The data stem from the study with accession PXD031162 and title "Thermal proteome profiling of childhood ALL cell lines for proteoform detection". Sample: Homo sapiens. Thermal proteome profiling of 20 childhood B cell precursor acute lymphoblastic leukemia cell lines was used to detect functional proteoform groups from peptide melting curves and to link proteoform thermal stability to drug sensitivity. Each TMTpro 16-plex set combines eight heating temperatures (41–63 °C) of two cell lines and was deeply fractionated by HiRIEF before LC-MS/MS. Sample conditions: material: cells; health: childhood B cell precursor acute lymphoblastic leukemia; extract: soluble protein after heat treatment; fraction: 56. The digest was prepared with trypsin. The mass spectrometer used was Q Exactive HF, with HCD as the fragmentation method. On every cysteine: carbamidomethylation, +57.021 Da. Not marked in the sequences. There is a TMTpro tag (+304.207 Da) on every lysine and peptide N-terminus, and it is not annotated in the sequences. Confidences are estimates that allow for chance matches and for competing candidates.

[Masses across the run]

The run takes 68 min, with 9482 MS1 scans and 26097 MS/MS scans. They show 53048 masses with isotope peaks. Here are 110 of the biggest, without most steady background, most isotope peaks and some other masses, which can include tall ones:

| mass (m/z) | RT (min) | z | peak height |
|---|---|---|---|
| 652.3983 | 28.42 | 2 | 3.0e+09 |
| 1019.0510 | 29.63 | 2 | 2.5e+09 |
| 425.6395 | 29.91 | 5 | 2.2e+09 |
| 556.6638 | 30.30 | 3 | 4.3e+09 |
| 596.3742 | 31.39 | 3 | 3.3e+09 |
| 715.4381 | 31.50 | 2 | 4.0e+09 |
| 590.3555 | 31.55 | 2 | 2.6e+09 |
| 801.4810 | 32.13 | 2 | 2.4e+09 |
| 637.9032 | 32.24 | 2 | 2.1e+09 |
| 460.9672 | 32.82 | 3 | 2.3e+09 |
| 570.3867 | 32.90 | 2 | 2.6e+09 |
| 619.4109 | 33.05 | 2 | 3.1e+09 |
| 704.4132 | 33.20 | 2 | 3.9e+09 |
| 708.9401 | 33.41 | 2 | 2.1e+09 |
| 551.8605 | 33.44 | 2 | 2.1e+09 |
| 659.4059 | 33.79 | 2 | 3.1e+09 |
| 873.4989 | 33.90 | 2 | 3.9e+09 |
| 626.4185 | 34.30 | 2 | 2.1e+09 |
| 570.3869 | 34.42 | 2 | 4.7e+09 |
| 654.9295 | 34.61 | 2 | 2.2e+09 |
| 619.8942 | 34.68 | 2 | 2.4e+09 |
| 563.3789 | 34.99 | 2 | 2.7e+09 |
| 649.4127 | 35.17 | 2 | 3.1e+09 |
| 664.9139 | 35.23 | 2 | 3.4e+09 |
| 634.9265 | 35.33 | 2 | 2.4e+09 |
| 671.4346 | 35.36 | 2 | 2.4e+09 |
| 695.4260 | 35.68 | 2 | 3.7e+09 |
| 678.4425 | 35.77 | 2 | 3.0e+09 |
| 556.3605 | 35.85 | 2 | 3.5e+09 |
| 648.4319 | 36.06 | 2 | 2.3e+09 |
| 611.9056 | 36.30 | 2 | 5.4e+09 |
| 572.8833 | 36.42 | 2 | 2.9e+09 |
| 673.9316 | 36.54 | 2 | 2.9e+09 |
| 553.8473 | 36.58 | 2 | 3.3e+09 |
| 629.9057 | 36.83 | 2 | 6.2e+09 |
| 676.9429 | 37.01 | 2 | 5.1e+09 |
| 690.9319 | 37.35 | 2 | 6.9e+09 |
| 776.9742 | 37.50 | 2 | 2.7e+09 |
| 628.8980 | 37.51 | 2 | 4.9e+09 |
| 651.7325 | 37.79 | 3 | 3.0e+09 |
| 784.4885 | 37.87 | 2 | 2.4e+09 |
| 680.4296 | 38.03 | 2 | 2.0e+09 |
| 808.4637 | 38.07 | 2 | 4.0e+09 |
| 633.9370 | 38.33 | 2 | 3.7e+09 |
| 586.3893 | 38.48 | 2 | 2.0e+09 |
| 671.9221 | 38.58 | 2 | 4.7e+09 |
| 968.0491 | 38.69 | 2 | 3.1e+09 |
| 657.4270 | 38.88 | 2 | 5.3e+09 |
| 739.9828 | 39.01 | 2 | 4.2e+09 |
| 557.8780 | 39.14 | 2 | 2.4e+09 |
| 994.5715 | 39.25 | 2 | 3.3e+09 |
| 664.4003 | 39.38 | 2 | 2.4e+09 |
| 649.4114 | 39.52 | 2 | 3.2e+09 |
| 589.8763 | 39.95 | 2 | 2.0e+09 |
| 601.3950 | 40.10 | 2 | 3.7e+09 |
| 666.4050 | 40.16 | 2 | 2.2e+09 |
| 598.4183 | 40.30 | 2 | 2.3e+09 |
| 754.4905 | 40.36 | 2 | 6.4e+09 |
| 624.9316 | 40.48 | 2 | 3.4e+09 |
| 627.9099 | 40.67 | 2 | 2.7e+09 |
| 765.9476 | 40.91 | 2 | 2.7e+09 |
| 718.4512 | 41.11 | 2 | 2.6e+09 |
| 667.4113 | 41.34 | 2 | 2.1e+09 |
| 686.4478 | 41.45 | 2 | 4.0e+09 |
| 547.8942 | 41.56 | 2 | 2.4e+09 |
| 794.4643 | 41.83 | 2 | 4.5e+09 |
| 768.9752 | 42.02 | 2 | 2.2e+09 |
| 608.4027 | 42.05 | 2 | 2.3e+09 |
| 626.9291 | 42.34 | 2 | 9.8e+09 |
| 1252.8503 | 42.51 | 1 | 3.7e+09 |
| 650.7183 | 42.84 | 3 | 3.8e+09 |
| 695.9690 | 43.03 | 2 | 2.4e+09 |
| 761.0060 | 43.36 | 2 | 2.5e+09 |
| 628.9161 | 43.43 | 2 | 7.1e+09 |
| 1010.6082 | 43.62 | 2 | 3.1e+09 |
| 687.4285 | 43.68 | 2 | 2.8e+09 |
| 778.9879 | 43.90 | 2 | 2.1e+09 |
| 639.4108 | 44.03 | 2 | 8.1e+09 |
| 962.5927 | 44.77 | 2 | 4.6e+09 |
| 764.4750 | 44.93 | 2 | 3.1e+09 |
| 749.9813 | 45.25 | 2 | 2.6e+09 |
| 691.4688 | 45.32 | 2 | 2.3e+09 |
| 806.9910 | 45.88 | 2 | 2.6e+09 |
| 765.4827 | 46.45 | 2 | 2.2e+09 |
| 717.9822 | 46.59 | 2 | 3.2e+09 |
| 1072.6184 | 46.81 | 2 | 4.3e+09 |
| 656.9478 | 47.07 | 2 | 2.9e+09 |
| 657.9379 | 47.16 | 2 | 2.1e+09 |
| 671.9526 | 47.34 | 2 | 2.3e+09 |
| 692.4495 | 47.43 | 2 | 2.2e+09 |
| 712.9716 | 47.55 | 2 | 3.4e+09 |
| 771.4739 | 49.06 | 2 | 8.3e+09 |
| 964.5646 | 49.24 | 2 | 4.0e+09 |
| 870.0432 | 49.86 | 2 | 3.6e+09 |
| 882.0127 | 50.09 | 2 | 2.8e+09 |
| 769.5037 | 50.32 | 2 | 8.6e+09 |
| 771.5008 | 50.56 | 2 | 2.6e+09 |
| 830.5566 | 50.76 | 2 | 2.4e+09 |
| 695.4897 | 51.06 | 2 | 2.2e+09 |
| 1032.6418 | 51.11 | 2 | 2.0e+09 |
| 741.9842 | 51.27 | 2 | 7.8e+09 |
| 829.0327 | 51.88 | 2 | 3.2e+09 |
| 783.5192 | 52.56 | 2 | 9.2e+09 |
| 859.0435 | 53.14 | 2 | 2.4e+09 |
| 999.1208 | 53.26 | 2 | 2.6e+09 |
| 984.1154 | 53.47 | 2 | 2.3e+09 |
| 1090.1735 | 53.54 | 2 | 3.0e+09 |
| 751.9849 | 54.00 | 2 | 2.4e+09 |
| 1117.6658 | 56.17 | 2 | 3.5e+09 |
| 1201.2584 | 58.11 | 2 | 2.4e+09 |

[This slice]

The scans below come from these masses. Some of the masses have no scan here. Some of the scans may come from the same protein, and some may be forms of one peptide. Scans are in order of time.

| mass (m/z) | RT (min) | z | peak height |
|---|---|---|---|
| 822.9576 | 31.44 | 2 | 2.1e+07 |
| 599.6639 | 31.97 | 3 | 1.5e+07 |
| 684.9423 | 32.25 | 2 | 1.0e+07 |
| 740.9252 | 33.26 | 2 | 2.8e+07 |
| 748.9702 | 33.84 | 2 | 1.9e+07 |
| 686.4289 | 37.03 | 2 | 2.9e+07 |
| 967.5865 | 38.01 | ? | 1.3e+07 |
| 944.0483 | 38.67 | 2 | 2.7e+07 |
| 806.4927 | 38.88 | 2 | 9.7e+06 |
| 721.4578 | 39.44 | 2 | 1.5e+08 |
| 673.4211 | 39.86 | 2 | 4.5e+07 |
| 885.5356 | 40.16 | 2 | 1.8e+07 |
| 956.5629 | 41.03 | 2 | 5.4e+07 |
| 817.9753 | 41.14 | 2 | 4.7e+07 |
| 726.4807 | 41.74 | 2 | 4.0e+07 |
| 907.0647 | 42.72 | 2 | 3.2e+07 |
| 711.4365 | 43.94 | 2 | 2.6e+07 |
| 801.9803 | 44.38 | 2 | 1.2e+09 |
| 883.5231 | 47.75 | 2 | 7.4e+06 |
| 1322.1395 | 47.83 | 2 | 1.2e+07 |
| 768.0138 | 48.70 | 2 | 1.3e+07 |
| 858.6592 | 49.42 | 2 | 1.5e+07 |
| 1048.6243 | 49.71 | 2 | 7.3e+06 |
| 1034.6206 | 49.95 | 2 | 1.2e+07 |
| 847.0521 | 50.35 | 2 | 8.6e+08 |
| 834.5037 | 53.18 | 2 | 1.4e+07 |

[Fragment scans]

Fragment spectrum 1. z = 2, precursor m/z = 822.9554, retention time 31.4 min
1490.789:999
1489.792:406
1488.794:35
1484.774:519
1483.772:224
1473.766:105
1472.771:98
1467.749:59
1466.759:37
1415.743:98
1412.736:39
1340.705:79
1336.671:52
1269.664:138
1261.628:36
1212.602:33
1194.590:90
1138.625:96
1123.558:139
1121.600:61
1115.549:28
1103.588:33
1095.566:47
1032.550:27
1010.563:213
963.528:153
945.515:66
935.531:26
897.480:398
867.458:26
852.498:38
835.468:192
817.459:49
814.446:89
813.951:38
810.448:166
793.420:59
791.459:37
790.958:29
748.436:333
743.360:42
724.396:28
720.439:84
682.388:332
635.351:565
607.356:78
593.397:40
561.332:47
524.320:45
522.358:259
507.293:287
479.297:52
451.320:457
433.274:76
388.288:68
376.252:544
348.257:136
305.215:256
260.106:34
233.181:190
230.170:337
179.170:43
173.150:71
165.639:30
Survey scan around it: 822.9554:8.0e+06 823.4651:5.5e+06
First choice: AMQLSQCAK
Conf.: confident
Other contenders: n/a
Protein: Talin-1 (TLN1, Q9Y490) (or a close relative)
Annotation: 260.106 is internal MQ, 305.215 is whole tag, 348.257 is a1, 376.252 is b1, 451.320 is y1, 479.297 is a2, 507.293 is b2, 522.358 is y2, 607.356 is a3, 635.351 is b3, 682.388 is y3, 720.439 is a4, 748.436 is b4, 793.420 is y4-NH3, 810.448 is y4, 813.951 is parent-H2O^2, 814.446 is parent-NH3^2, 817.459 is b5-H2O, 835.468 is b5, 897.480 is y5, 935.531 is a6, 945.515 is b6-H2O, 963.528 is b6, 1010.563 is y6, 1095.566 is a7, 1121.600 is y7-NH3, 1123.558 is b7, 1138.625 is y7, 1194.590 is b8, 1269.664 is y8

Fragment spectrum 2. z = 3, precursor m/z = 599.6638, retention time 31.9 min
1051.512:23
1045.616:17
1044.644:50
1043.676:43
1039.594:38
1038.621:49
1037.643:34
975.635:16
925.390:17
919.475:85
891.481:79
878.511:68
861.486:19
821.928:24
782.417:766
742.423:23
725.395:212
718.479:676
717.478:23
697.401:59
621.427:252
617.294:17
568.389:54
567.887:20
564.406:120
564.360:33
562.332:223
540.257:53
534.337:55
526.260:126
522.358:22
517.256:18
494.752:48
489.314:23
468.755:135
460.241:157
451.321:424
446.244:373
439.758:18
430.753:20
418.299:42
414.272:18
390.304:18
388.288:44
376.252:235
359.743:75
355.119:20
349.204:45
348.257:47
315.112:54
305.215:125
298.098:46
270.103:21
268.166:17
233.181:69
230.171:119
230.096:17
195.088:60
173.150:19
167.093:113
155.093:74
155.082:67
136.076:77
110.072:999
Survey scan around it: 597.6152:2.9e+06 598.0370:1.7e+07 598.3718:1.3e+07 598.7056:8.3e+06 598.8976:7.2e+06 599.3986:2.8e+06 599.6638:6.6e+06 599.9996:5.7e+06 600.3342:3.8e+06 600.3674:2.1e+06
First choice: AWYGHCPGLK
Conf.: confident
Other contenders: n/a
Protein: Pyruvate dehydrogenase E1 component subunit beta, mitochondrial (PDHB, P11177)
Annotation: 110.072 is imm H, 136.076 is imm Y, 155.082 is internal PG, 167.093 is internal GH-CO, 195.088 is internal GH, 268.166 is internal PGL, 270.103 is internal HC-CO, 298.098 is internal HC, 305.215 is whole tag, 315.112 is internal CPG, 348.257 is a1, 355.119 is internal GHC, 359.743 is y4^2, 376.252 is b1, 439.758 is y5^2, 451.321 is y1, 460.241 is b5^2, 534.337 is a2, 540.257 is b6^2, 562.332 is b2, 564.406 is y2, 617.294 is b8^2, 621.427 is y3, 697.401 is a3, 718.479 is y4, 725.395 is b3, 782.417 is b4, 861.486 is y5-NH3, 878.511 is y5, 891.481 is a5, 919.475 is b5

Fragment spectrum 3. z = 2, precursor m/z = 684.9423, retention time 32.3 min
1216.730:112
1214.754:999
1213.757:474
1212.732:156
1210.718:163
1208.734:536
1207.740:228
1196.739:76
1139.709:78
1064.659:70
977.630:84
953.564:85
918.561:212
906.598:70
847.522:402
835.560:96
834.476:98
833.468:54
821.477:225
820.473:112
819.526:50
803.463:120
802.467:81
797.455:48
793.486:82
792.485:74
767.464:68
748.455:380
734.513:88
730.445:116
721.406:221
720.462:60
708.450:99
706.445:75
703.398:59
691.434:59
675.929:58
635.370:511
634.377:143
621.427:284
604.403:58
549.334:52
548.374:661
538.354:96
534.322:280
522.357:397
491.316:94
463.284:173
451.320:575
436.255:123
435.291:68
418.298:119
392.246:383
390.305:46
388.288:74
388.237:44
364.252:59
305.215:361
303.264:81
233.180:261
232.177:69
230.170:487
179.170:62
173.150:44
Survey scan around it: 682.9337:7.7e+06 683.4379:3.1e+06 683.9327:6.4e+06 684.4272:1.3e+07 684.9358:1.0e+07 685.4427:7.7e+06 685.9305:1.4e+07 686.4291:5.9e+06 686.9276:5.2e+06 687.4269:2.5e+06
First choice: SAATIVAK
Conf.: confident
Other contenders: n/a
Protein: Talin-1 (TLN1, Q9Y490) (or a close relative)
Annotation: 305.215 is whole tag, 364.252 is a1, 392.246 is b1, 435.291 is a2, 451.320 is y1, 463.284 is b2, 522.357 is y2, 534.322 is b3, 604.403 is y3-NH3, 621.427 is y3, 635.370 is b4, 675.929 is parent-H2O^2, 720.462 is a5, 730.445 is b5-H2O, 734.513 is y4, 748.455 is b5, 819.526 is a6, 835.560 is y5, 847.522 is b6, 906.598 is y6, 918.561 is b7, 977.630 is y7

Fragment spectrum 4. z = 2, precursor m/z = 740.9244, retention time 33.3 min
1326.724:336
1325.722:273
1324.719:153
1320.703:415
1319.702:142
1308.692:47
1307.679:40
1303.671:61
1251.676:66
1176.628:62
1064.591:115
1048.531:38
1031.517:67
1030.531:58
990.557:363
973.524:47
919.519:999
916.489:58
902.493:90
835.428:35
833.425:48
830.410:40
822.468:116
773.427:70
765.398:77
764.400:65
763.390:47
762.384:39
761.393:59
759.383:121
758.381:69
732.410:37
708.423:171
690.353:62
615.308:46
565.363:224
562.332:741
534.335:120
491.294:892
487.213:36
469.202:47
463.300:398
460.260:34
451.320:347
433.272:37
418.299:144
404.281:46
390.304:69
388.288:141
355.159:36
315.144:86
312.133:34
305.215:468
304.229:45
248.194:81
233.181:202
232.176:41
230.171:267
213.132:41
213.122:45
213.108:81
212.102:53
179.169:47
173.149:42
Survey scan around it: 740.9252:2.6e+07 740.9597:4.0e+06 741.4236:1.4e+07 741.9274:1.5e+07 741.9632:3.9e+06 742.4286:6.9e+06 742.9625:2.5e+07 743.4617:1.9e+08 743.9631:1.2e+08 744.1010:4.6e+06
First choice: WAPNE(+14.02)NK
Conf.: probable
Other contenders: n/a
Protein: Actin-related protein 2/3 complex subunit 1B (ARPC1B, O15143)
Annotation: 212.102 is internal PN, 305.215 is whole tag, 355.159 is internal PNE(+14.02), 451.320 is y1, 460.260 is y5^2, 463.300 is a1, 469.202 is internal PNE(+14.02)N, 491.294 is b1, 534.335 is a2, 562.332 is b2, 565.363 is y2, 708.423 is y3, 732.410 is parent-NH3^2, 773.427 is b4, 822.468 is y4, 902.493 is y5-NH3, 916.489 is b5, 919.519 is y5, 973.524 is y6-NH3, 990.557 is y6, 1030.531 is b6

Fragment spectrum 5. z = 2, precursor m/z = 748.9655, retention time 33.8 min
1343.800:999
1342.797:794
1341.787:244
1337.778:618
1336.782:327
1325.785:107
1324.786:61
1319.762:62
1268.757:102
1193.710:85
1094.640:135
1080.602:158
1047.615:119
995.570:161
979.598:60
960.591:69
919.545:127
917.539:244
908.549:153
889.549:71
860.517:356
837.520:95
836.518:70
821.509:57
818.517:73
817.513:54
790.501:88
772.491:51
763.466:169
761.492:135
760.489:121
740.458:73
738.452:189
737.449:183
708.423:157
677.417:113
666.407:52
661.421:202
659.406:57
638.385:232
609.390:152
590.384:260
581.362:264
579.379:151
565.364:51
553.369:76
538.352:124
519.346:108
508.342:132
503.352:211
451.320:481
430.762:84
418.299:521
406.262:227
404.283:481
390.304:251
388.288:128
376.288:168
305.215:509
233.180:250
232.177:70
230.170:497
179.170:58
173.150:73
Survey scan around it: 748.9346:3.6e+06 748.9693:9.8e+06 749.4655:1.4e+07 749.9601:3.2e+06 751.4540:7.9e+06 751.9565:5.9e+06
First choice: TLAAVGAASK
Conf.: probable
Other contenders: n/a
Protein: Talin-1 (TLN1, Q9Y490)
Annotation: 305.215 is whole tag, 406.262 is b1, 451.320 is y1, 519.346 is b2, 538.352 is y2, 590.384 is b3, 609.390 is y3, 661.421 is b4, 737.449 is y5, 740.458 is parent-NH3^2, 760.489 is b5, 817.513 is b6, 836.518 is y6, 889.549 is y7-H2O

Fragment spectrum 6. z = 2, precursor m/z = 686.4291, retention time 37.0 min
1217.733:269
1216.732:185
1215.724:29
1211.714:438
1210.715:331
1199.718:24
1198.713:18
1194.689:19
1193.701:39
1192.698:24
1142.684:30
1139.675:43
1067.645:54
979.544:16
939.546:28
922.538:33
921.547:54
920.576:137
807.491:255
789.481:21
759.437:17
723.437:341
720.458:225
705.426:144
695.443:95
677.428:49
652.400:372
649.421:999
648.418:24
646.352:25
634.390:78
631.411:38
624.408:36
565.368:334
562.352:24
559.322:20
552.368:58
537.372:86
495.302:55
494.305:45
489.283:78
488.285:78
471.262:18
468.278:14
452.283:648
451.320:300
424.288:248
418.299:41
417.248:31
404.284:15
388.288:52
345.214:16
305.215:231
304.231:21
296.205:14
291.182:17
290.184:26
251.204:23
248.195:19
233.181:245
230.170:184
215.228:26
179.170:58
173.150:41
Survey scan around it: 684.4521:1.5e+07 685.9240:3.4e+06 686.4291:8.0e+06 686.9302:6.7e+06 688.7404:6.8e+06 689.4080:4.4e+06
First choice: FISAPTK
Conf.: confident
Other contenders: n/a
Protein: Procollagen galactosyltransferase 1 (COLGALT1, Q8NBJ5)
Annotation: 305.215 is whole tag, 424.288 is a1, 451.320 is y1, 452.283 is b1, 537.372 is a2, 552.368 is y2, 565.368 is b2, 624.408 is a3, 631.411 is y3-H2O, 634.390 is b3-H2O, 649.421 is y3, 652.400 is b3, 677.428 is parent-H2O^2, 695.443 is a4, 705.426 is b4-H2O, 720.458 is y4, 723.437 is b4, 789.481 is y5-H2O, 807.491 is y5, 920.576 is y6

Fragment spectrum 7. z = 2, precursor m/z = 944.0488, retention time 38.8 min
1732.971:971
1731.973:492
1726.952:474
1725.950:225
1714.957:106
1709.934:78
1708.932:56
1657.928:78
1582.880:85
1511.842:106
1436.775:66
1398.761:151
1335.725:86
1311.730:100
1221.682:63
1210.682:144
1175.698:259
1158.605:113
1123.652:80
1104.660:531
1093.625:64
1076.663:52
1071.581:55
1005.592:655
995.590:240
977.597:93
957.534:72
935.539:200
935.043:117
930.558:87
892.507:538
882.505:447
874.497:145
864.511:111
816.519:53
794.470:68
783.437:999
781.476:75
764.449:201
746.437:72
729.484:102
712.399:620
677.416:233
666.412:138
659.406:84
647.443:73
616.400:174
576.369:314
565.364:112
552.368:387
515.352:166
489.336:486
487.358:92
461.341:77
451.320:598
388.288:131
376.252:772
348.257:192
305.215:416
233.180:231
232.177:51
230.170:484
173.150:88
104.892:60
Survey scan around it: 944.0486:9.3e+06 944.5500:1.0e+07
First choice: ALSTSQLVACTK
Conf.: confident
Other contenders: n/a
Protein: Talin-1 (TLN1, Q9Y490)
Annotation: 305.215 is whole tag, 348.257 is a1, 376.252 is b1, 451.320 is y1, 461.341 is a2, 489.336 is b2, 552.368 is y2, 576.369 is b3, 659.406 is b4-H2O, 677.416 is b4, 712.399 is y3, 746.437 is b5-H2O, 764.449 is b5, 783.437 is y4, 864.511 is a6, 874.497 is b6-H2O, 882.505 is y5, 892.507 is b6, 935.043 is parent-H2O^2, 935.539 is parent-NH3^2, 977.597 is a7, 995.590 is y6, 1005.592 is b7, 1076.663 is a8, 1104.660 is b8, 1123.652 is y7, 1175.698 is b9, 1210.682 is y8, 1311.730 is y9, 1335.725 is b10, 1398.761 is y10, 1436.775 is b11, 1511.842 is y11

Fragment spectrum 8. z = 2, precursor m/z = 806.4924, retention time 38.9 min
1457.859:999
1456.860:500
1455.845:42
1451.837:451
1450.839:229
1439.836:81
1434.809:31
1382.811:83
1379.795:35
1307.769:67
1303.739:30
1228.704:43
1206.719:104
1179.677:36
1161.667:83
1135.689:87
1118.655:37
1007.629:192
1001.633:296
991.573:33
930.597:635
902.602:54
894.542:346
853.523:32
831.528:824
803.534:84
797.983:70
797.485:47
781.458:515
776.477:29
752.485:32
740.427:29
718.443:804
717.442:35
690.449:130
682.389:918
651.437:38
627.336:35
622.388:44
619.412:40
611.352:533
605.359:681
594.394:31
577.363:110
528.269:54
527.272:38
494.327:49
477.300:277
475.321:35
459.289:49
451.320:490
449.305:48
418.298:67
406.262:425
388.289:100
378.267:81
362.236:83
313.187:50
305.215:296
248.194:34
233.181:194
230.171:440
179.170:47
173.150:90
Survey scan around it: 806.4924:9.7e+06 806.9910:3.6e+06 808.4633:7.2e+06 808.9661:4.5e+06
First choice: TAQLLVACK
Conf.: confident
Other contenders: n/a
Protein: Talin-1 (TLN1, Q9Y490) (or a close relative)
Annotation: 305.215 is whole tag, 313.187 is internal AQL, 378.267 is a1, 406.262 is b1, 449.305 is a2, 451.320 is y1, 459.289 is b2-H2O, 477.300 is b2, 577.363 is a3, 605.359 is b3, 611.352 is y2, 682.389 is y3, 690.449 is a4, 718.443 is b4, 781.458 is y4, 797.485 is parent-H2O^2, 797.983 is parent-NH3^2, 803.534 is a5, 831.528 is b5, 894.542 is y5, 902.602 is a6, 930.597 is b6, 1001.633 is b7, 1007.629 is y6, 1118.655 is y7-NH3, 1135.689 is y7, 1161.667 is b8, 1206.719 is y8

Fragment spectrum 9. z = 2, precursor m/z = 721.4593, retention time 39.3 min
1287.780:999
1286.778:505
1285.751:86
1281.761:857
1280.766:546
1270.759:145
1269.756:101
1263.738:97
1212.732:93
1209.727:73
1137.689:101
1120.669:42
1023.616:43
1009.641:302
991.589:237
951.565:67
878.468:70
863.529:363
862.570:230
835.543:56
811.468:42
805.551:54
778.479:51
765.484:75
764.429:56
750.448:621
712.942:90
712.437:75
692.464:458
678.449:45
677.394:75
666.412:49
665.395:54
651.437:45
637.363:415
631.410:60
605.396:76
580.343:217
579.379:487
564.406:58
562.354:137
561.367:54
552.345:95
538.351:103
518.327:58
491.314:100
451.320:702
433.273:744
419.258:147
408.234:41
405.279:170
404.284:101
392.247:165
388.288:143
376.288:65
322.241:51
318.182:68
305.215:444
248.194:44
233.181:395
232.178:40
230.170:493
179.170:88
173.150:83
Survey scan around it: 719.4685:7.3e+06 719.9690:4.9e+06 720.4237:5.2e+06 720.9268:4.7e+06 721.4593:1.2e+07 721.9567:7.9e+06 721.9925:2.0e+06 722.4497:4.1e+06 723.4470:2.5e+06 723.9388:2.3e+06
First choice: QFGIIQK
Conf.: confident
Other contenders: n/a
Protein: A-kinase anchor protein 8-like (AKAP8L, Q9ULX6)
Annotation: 305.215 is whole tag, 318.182 is internal FGI, 405.279 is a1, 433.273 is b1, 451.320 is y1, 552.345 is a2, 561.367 is y2-H2O, 562.354 is y2-NH3, 579.379 is y2, 580.343 is b2, 637.363 is b3, 692.464 is y3, 712.942 is parent-NH3^2, 750.448 is b4, 805.551 is y4, 835.543 is a5, 862.570 is y5, 863.529 is b5, 991.589 is b6, 1009.641 is y6

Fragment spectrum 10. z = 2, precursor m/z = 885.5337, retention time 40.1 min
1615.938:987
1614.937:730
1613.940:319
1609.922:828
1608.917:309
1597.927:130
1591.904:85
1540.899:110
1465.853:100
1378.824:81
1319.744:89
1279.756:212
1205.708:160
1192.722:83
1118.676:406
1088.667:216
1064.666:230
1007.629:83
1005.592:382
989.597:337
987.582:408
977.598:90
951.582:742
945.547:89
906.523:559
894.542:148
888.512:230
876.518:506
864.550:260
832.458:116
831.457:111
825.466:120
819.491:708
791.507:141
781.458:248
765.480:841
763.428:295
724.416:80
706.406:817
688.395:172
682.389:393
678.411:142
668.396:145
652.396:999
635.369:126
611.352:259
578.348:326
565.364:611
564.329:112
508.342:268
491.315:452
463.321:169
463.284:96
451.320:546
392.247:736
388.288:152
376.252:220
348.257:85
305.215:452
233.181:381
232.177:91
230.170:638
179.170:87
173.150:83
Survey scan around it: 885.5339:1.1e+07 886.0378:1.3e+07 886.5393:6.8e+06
First choice: SVSQISVLSGGK
Conf.: confident
Other contenders: n/a
Protein: Actin-related protein 2/3 complex subunit 1B (ARPC1B, O15143)
Annotation: 305.215 is whole tag, 392.247 is b1, 451.320 is y1, 463.321 is a2, 491.315 is b2, 508.342 is y2, 565.364 is y3, 578.348 is b3, 635.369 is y4-NH3, 652.396 is y4, 678.411 is a4, 688.395 is b4-H2O, 706.406 is b4, 765.480 is y5, 819.491 is b5, 864.550 is y6, 888.512 is b6-H2O, 906.523 is b6, 951.582 is y7, 977.598 is a7, 987.582 is b7-H2O, 1005.592 is b7, 1064.666 is y8, 1118.676 is b8, 1192.722 is y9, 1205.708 is b9, 1279.756 is y10, 1319.744 is b11, 1378.824 is y11

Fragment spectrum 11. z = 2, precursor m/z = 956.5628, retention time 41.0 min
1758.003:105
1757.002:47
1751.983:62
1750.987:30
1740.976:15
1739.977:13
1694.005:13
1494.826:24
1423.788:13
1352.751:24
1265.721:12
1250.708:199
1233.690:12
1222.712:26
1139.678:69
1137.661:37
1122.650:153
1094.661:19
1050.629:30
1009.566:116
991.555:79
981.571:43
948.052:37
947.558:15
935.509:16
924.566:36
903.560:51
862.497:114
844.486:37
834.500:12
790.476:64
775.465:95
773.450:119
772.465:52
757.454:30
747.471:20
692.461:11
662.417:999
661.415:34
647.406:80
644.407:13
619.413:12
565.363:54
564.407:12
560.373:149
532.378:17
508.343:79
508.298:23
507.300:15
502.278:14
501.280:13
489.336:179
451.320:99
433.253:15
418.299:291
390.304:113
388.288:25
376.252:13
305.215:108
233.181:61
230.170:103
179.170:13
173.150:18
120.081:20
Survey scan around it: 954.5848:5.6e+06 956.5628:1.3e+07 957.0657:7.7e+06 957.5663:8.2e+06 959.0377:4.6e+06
First choice: IAASQSFLQPGGK
Conf.: confident
Other contenders: n/a
Protein: Talin-1 (TLN1, Q9Y490)
Annotation: 120.081 is imm F, 305.215 is whole tag, 390.304 is a1, 418.299 is b1, 451.320 is y1, 489.336 is b2, 508.343 is y2, 532.378 is a3, 560.373 is b3, 565.363 is y3, 619.413 is a4, 644.407 is y4-H2O, 647.406 is b4, 662.417 is y4, 747.471 is a5, 757.454 is b5-H2O, 773.450 is y5-NH3, 775.465 is b5, 790.476 is y5, 834.500 is a6, 844.486 is b6-H2O, 862.497 is b6, 903.560 is y6, 947.558 is parent-H2O^2, 948.052 is parent-NH3^2, 981.571 is a7, 991.555 is b7-H2O, 1009.566 is b7, 1050.629 is y7, 1094.661 is a8, 1122.650 is b8, 1137.661 is y8, 1222.712 is a9, 1233.690 is b9-NH3, 1250.708 is b9, 1265.721 is y9, 1352.751 is y10, 1423.788 is y11, 1494.826 is y12

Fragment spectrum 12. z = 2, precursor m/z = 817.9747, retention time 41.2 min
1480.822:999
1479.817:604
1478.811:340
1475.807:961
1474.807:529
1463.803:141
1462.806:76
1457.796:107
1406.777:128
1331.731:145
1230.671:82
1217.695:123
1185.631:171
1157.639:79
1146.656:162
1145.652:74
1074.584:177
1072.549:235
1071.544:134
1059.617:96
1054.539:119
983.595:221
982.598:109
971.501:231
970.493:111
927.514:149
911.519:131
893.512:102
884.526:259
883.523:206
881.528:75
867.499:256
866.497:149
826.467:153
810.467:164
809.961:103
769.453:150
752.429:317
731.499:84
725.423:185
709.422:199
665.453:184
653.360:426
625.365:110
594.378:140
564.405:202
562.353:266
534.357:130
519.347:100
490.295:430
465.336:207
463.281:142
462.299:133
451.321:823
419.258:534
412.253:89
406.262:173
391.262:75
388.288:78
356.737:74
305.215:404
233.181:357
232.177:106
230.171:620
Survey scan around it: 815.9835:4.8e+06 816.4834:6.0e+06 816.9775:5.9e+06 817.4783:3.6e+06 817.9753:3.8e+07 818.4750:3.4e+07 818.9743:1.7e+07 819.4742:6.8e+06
First choice: NAYVW(+31.99)TLK
Conf.: probable
Other contenders: n/a
Protein: Actin-related protein 2/3 complex subunit 1B (ARPC1B, O15143)
Annotation: 305.215 is whole tag, 391.262 is a1, 419.258 is b1, 451.321 is y1, 462.299 is a2, 490.295 is b2, 564.405 is y2, 625.365 is a3, 653.360 is b3, 665.453 is y3, 752.429 is b4, 866.497 is y4-NH3, 883.523 is y4, 970.493 is b5, 982.598 is y5, 1071.544 is b6, 1145.652 is y6

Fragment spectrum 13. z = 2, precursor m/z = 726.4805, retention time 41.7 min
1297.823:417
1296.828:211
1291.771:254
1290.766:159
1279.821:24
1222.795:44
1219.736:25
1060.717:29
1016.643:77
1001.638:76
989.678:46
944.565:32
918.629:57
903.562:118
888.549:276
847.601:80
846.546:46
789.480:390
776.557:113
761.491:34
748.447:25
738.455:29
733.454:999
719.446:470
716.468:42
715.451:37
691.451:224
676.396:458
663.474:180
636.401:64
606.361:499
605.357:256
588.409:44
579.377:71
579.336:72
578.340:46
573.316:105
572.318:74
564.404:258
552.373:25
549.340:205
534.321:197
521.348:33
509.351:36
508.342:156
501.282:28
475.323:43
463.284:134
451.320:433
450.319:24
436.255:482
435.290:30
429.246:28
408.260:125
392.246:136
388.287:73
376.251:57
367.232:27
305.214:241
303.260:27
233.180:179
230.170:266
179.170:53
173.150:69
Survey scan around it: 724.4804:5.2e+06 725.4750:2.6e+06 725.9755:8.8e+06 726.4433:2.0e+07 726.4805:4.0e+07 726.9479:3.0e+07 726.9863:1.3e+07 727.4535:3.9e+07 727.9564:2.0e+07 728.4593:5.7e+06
First choice: SAAAALVLK
Conf.: confident
Other contenders: n/a
Protein: Talin-1 (TLN1, Q9Y490)
Annotation: 305.214 is whole tag, 392.246 is b1, 435.290 is a2, 451.320 is y1, 463.284 is b2, 534.321 is b3, 564.404 is y2, 605.357 is b4, 663.474 is y3, 676.396 is b5, 776.557 is y4, 789.480 is b6, 847.601 is y5, 888.549 is b7, 918.629 is y6, 989.678 is y7, 1001.638 is b8

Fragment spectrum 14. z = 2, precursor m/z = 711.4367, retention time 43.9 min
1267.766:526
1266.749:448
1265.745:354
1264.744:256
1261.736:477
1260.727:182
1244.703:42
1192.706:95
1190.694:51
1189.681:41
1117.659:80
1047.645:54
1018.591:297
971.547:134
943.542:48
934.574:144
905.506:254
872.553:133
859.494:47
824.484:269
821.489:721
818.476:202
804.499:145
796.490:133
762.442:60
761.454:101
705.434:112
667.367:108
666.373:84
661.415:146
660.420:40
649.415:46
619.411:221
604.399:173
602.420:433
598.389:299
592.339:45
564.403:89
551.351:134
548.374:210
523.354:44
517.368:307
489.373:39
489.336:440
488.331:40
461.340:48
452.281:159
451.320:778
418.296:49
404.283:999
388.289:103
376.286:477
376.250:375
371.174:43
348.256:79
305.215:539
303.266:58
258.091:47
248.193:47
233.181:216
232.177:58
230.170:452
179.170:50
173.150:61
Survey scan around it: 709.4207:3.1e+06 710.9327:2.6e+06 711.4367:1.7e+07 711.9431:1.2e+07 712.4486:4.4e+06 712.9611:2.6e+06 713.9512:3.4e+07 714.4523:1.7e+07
First choice: VLSGYFK
Conf.: confident
Other contenders: n/a
Protein: Protein PRRC2C (PRRC2C, Q9Y520)
Annotation: 305.215 is whole tag, 376.286 is a1, 404.283 is b1, 451.320 is y1, 489.373 is a2, 517.368 is b2, 598.389 is y2, 604.399 is b3, 661.415 is b4, 761.454 is y3, 796.490 is a5, 818.476 is y4, 824.484 is b5, 905.506 is y5, 971.547 is b6, 1018.591 is y6

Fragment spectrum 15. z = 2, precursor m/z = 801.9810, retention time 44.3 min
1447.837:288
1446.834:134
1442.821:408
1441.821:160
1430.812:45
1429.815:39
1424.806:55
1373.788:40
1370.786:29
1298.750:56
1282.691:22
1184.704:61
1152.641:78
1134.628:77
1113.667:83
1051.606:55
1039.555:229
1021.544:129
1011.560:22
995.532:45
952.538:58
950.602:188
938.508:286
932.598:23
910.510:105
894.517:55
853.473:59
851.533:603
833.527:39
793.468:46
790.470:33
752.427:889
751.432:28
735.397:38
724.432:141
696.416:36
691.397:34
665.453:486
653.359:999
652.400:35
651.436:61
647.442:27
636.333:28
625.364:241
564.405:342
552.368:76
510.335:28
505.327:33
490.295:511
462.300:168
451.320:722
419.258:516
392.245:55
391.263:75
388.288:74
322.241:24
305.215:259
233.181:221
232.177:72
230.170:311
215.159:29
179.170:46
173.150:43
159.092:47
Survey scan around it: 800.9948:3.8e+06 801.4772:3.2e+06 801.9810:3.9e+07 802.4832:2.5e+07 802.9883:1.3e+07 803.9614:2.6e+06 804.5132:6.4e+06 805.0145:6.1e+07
Relative to scan 12, the neutral mass is about 31.99 Da lighter. The peaks in common include scan 12's b1, b2, b3, b4, y1, y2 and y3. Shifted by that mass: that scan's b5 to 938.508, b6 to 1039.555, y4 to 851.533, y5 to 950.602, y6 to 1113.667.
First choice: NAYVWTLK
Conf.: confident
Other contenders: n/a
Protein: Actin-related protein 2/3 complex subunit 1B (ARPC1B, O15143)
Annotation: 159.092 is imm W, 305.215 is whole tag, 391.263 is a1, 419.258 is b1, 451.320 is y1, 462.300 is a2, 490.295 is b2, 564.405 is y2, 625.364 is a3, 636.333 is b3-NH3, 647.442 is y3-H2O, 653.359 is b3, 665.453 is y3, 724.432 is a4, 735.397 is b4-NH3, 752.427 is b4, 793.468 is parent-NH3^2, 833.527 is y4-H2O, 851.533 is y4, 910.510 is a5, 932.598 is y5-H2O, 938.508 is b5, 950.602 is y5, 1011.560 is a6, 1021.544 is b6-H2O, 1039.555 is b6, 1113.667 is y6, 1134.628 is b7-H2O, 1152.641 is b7, 1184.704 is y7
Apparently also in the isolation window: SLFSNVVTK/2 at m/z 801.99, with 552.368 is y2, 651.436 is y3, 652.400 is b3, 853.473 is b5, 952.538 is b6, 1051.606 is b7

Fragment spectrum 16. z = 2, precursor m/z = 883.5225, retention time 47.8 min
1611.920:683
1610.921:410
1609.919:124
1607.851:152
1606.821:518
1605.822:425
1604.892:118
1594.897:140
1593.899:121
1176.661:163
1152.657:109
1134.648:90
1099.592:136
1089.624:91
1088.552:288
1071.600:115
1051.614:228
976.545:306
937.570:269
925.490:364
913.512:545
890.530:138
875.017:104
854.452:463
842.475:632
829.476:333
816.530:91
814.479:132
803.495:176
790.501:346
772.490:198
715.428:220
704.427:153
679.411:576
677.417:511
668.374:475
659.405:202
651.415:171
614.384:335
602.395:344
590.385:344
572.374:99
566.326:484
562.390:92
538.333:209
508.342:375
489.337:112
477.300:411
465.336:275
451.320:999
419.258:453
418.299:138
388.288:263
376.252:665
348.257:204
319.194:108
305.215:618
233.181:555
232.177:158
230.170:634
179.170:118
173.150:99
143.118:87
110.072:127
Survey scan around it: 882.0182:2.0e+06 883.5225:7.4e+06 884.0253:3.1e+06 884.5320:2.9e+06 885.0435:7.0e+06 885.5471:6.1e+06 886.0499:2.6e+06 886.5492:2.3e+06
First choice: ATLSLFNTYK
Conf.: confident
Other contenders: n/a
Protein: Protein PRRC2C (PRRC2C, Q9Y520)
Annotation: 305.215 is whole tag, 348.257 is a1, 376.252 is b1, 451.320 is y1, 477.300 is b2, 562.390 is a3, 572.374 is b3-H2O, 590.385 is b3, 614.384 is y2, 659.405 is b4-H2O, 677.417 is b4, 715.428 is y3, 772.490 is b5-H2O, 790.501 is b5, 829.476 is y4, 875.017 is parent-NH3^2, 937.570 is b6, 976.545 is y5, 1051.614 is b7, 1089.624 is y6, 1134.648 is b8-H2O, 1152.657 is b8, 1176.661 is y7

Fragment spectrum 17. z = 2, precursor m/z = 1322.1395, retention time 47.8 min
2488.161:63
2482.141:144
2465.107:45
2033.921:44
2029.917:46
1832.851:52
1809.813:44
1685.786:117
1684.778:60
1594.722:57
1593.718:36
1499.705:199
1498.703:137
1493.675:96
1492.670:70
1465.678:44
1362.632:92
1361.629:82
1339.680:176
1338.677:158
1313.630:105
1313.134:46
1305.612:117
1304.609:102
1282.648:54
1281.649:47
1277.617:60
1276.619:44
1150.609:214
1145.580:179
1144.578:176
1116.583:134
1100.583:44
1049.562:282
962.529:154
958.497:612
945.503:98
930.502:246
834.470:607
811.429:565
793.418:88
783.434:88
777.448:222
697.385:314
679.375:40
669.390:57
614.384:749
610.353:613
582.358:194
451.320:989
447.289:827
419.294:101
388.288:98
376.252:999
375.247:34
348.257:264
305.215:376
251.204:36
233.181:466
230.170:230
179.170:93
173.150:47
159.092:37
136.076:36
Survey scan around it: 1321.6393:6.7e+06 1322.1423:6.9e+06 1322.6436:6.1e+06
First choice: AAYSNFWCGMTSQGYYK picked at isotope +1
Conf.: confident
Other contenders: n/a
Protein: Procollagen galactosyltransferase 1 (COLGALT1, Q8NBJ5)
Annotation: 136.076 is imm Y, 159.092 is imm W, 305.215 is whole tag, 348.257 is a1, 376.252 is b1, 419.294 is a2, 447.289 is b2, 451.320 is y1, 582.358 is a3, 610.353 is b3, 614.384 is y2, 669.390 is a4, 679.375 is b4-H2O, 697.385 is b4, 777.448 is y3, 783.434 is a5, 793.418 is b5-H2O, 811.429 is b5, 834.470 is y4, 930.502 is a6, 945.503 is y5-NH3, 958.497 is b6, 962.529 is y5, 1049.562 is y6, 1116.583 is a7, 1144.578 is b7, 1145.580 is b7+i, 1150.609 is y7, 1276.619 is a8, 1277.617 is a8+i, 1281.649 is y8, 1282.648 is y8+i, 1304.609 is b8, 1305.612 is b8+i, 1313.134 is parent-NH3^2, 1313.630 is parent-NH3^2+i, 1338.677 is y9, 1339.680 is y9+i, 1361.629 is b9, 1362.632 is b9+i, 1492.670 is b10, 1493.675 is b10+i, 1498.703 is y10, 1499.705 is y10+i, 1593.718 is b11, 1594.722 is b11+i, 1684.778 is y11, 1685.786 is y11+i

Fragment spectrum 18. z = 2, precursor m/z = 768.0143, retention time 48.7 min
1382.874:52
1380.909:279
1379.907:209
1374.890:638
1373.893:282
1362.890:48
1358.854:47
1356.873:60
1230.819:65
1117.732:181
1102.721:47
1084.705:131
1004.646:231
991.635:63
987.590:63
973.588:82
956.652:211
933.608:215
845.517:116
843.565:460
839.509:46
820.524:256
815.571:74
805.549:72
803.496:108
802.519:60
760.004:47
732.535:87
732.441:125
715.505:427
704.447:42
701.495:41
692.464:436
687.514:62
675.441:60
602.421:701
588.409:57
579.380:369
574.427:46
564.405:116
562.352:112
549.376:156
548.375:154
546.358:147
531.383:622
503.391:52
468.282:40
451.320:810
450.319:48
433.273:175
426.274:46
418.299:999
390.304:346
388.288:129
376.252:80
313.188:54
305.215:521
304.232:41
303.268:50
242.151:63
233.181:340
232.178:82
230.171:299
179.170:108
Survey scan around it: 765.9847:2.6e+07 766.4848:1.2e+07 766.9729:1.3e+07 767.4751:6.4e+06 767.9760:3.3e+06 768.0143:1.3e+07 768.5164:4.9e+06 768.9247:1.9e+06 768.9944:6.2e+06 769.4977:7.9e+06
First choice: LLALQLQK
Conf.: confident
Other contenders: n/a
Protein: E3 ubiquitin-protein ligase RNF168 (RNF168, Q8IYW5)
Annotation: 242.151 is internal LQ, 305.215 is whole tag, 313.188 is internal ALQ, 390.304 is a1, 418.299 is b1, 426.274 is internal LALQ, 451.320 is y1, 503.391 is a2, 531.383 is b2, 562.352 is y2-NH3, 574.427 is a3, 579.380 is y2, 602.421 is b3, 675.441 is y3-NH3, 687.514 is a4, 692.464 is y3, 715.505 is b4, 803.496 is y4-NH3, 815.571 is a5, 820.524 is y4, 843.565 is b5, 933.608 is y5, 956.652 is b6, 1004.646 is y6, 1084.705 is b7, 1117.732 is y7

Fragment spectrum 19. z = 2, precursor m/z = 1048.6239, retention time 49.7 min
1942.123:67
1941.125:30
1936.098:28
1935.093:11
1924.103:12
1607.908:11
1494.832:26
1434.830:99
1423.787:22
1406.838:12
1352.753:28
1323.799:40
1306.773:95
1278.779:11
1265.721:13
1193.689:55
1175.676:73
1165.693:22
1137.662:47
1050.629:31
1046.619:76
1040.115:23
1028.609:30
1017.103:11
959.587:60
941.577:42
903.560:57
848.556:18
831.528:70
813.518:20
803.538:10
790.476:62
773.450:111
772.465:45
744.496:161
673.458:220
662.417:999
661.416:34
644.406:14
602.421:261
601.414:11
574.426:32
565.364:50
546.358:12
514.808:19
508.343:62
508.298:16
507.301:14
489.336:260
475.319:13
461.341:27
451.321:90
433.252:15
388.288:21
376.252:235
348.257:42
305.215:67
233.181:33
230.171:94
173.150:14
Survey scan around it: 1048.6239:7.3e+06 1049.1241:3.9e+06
Compared with scan 11, the neutral mass is about 184.12 Da heavier. Recurring here: scan 11's y5, y6, y7, y8, y9, y10, y11 and y12. Shifted by that mass: scan 11's b1 to 602.421 (b3 here), b2 to 673.458 (b4 here), b3 to 744.496 (b5 here), b4 to 831.528 (b6 here), b5 to 959.587 (b7 here).
First choice: ALIAASQSFLQPGGK
Conf.: confident
Other contenders: n/a
Protein: Talin-1 (TLN1, Q9Y490)
Annotation: 305.215 is whole tag, 348.257 is a1, 376.252 is b1, 451.321 is y1, 461.341 is a2, 489.336 is b2, 508.343 is y2, 565.364 is y3, 574.426 is a3, 602.421 is b3, 644.406 is y4-H2O, 662.417 is y4, 673.458 is b4, 744.496 is b5, 773.450 is y5-NH3, 790.476 is y5, 803.538 is a6, 813.518 is b6-H2O, 831.528 is b6, 903.560 is y6, 941.577 is b7-H2O, 959.587 is b7, 1028.609 is b8-H2O, 1040.115 is parent-NH3^2, 1046.619 is b8, 1050.629 is y7, 1137.662 is y8, 1165.693 is a9, 1175.676 is b9-H2O, 1193.689 is b9, 1265.721 is y9, 1278.779 is a10, 1306.773 is b10, 1352.753 is y10, 1406.838 is a11, 1423.787 is y11, 1434.830 is b11, 1494.832 is y12, 1607.908 is y13

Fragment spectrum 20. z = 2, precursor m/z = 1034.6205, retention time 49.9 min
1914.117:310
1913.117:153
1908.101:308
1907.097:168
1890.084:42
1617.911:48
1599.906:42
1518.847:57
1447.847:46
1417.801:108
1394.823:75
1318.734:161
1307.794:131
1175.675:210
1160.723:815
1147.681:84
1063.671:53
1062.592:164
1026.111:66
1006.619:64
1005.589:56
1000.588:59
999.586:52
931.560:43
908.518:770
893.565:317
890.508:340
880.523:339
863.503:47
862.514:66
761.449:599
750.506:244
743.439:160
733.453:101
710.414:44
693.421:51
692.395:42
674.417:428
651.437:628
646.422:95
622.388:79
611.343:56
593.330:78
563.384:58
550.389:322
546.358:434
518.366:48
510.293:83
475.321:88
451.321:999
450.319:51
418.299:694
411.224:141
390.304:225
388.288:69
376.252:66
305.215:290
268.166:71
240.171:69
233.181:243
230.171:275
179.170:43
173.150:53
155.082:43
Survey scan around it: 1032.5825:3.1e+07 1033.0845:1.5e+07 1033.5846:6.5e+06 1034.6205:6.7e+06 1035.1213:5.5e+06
First choice: LQQSFPGIE(+14.02)VTVK
Conf.: probable
Other contenders: n/a
Protein: Ribonuclease H2 subunit A (RNASEH2A, O75792)
Annotation: 155.082 is internal PG, 268.166 is internal PGI, 305.215 is whole tag, 390.304 is a1, 411.224 is internal PGIE(+14.02), 418.299 is b1, 451.321 is y1, 510.293 is internal PGIE(+14.02)V, 518.366 is a2, 546.358 is b2, 550.389 is y2, 611.343 is internal PGIE(+14.02)VT, 646.422 is a3, 651.437 is y3, 674.417 is b3, 733.453 is a4, 743.439 is b4-H2O, 750.506 is y4, 761.449 is b4, 880.523 is a5, 890.508 is b5-H2O, 893.565 is y5, 908.518 is b5, 1026.111 is parent-NH3^2, 1062.592 is b7, 1063.671 is y7, 1147.681 is a8, 1160.723 is y8, 1175.675 is b8, 1307.794 is y9, 1318.734 is b9, 1394.823 is y10, 1417.801 is b10, 1518.847 is b11, 1599.906 is b12-H2O, 1617.911 is b12

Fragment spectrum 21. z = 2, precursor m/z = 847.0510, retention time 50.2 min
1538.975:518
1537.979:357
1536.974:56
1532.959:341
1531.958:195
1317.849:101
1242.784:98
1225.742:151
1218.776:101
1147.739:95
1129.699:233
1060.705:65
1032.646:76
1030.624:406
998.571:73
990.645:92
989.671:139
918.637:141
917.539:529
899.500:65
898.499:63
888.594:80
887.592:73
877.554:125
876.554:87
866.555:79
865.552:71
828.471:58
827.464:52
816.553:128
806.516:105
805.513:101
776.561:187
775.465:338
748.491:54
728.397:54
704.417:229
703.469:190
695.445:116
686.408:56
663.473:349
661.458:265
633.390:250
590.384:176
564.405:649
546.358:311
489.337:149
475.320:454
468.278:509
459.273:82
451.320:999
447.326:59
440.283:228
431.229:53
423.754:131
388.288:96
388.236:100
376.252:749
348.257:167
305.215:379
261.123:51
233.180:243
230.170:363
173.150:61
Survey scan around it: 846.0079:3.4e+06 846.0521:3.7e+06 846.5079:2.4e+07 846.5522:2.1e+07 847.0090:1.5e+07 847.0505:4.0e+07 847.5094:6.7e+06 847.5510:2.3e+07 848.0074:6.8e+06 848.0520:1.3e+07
Relative to scan 13, this peptide measures about 241.14 Da heavier. Recurring here: scan 13's y1, y2, y3, y4, y6 and y7. Moved by the same mass: scan 13's b1 to 633.390 (b4 here), b3 to 775.465 (b6 here), b5 to 917.539 (b8 here), b6 to 1030.624 (b9 here), b7 to 1129.699 (b10 here).
First choice: AVASAAAALVLK
Conf.: confident
Other contenders: n/a
Protein: Talin-1 (TLN1, Q9Y490)
Annotation: 305.215 is whole tag, 348.257 is a1, 376.252 is b1, 447.326 is a2, 451.320 is y1, 475.320 is b2, 546.358 is b3, 564.405 is y2, 633.390 is b4, 663.473 is y3, 775.465 is b6, 776.561 is y4, 917.539 is b8, 918.637 is y6, 989.671 is y7, 1030.624 is b9, 1060.705 is y8, 1129.699 is b10, 1147.739 is y9, 1218.776 is y10, 1242.784 is b11, 1317.849 is y11
Apparently also in the isolation window: YPYVAVMLK/2 at m/z 846.51, with 695.445 is y3, 728.397 is b3, 827.464 is b4, 865.552 is y5, 898.499 is b5

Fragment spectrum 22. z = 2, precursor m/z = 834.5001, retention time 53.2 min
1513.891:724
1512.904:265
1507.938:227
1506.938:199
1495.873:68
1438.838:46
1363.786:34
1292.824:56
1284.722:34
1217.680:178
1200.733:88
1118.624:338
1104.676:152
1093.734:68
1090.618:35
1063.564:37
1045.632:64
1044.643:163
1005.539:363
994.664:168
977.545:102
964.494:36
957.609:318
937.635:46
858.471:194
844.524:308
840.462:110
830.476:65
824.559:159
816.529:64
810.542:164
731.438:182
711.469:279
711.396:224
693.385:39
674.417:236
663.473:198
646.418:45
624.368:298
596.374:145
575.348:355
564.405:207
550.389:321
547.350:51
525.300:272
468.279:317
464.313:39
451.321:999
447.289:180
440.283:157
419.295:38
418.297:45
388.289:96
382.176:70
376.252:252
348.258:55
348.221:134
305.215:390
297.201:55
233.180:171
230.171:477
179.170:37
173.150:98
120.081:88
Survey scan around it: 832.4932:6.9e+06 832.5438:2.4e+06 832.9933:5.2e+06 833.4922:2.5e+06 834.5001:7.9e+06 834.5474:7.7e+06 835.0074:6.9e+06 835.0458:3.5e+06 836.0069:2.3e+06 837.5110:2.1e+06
First choice: YGVSFFLVK
Conf.: probable
Other contenders: n/a
Protein: Talin-1 (TLN1, Q9Y490) (or a close relative)
Annotation: 120.081 is imm F, 305.215 is whole tag, 382.176 is internal SFF, 440.283 is a1, 451.321 is y1, 468.279 is b1, 525.300 is b2, 550.389 is y2, 596.374 is a3, 624.368 is b3, 663.473 is y3, 693.385 is b4-H2O, 711.396 is b4, 810.542 is y4, 830.476 is a5, 840.462 is b5-H2O, 858.471 is b5, 957.609 is y5, 977.545 is a6, 1005.539 is b6, 1044.643 is y6, 1118.624 is b7, 1200.733 is y8, 1217.680 is b8

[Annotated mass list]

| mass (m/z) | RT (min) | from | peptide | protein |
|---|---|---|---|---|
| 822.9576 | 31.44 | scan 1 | AMQLSQCAK | TLN1 (or a close relative) |
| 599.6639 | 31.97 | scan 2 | AWYGHCPGLK | PDHB |
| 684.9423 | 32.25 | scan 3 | SAATIVAK | TLN1 (or a close relative) |
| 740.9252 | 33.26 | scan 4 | WAPNE(+14.02)NK | ARPC1B |
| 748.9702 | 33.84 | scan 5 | TLAAVGAASK | TLN1 |
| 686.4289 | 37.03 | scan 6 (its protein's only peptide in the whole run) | FISAPTK | COLGALT1 (rests on one peptide) |
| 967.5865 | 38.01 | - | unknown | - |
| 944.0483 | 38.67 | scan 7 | ALSTSQLVACTK | TLN1 |
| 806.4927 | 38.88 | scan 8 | TAQLLVACK | TLN1 (or a close relative) |
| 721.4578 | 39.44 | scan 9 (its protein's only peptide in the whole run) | QFGIIQK | AKAP8L (rests on one peptide) |
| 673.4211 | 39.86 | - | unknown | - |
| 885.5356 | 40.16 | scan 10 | SVSQISVLSGGK | ARPC1B |
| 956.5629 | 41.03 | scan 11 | IAASQSFLQPGGK | TLN1 |
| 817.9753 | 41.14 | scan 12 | NAYVW(+31.99)TLK | ARPC1B |
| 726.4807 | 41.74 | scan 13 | SAAAALVLK | TLN1 |
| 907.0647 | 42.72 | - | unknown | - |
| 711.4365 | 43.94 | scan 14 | VLSGYFK | PRRC2C |
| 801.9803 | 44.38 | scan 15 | NAYVWTLK | ARPC1B |
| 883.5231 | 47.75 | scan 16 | ATLSLFNTYK | PRRC2C |
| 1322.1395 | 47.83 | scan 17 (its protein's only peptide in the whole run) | AAYSNFWCGMTSQGYYK picked at isotope +1 | COLGALT1 (rests on one peptide) |
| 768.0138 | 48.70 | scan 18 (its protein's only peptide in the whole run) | LLALQLQK | RNF168 (rests on one peptide) |
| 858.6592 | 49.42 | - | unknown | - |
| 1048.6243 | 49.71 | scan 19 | ALIAASQSFLQPGGK | TLN1 |
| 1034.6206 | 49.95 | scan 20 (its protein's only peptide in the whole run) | LQQSFPGIE(+14.02)VTVK | RNASEH2A (rests on one peptide) |
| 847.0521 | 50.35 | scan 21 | AVASAAAALVLK | TLN1 |
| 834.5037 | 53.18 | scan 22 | YGVSFFLVK | TLN1 (or a close relative) |

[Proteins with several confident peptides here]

- Scans 1, 3, 5, 7, 8, 11, 13, 19, 21 and 22: 10 peptides of Talin-1 (TLN1, Q9Y490). These scans cover residues 308-316, 674-685, 710-721, 985-999, 1017-1025, 1493-1500, 1742-1751 and 2435-2443 of its 2541 residues. 4 of the peptides could also come from a close relative.
- Scans 4, 10, 12 and 15: 3 peptides of Actin-related protein 2/3 complex subunit 1B (ARPC1B, O15143). These scans cover residues 75-82, 104-110 and 328-339 of its 372 residues.
- Scans 6 and 17: 2 peptides of Procollagen galactosyltransferase 1 (COLGALT1, Q8NBJ5). These scans cover residues 196-212 and 327-333 of its 622 residues.
- Scans 14 and 16: 2 peptides of Protein PRRC2C (PRRC2C, Q9Y520). These scans cover residues 18-27 and 659-665 of its 2896 residues.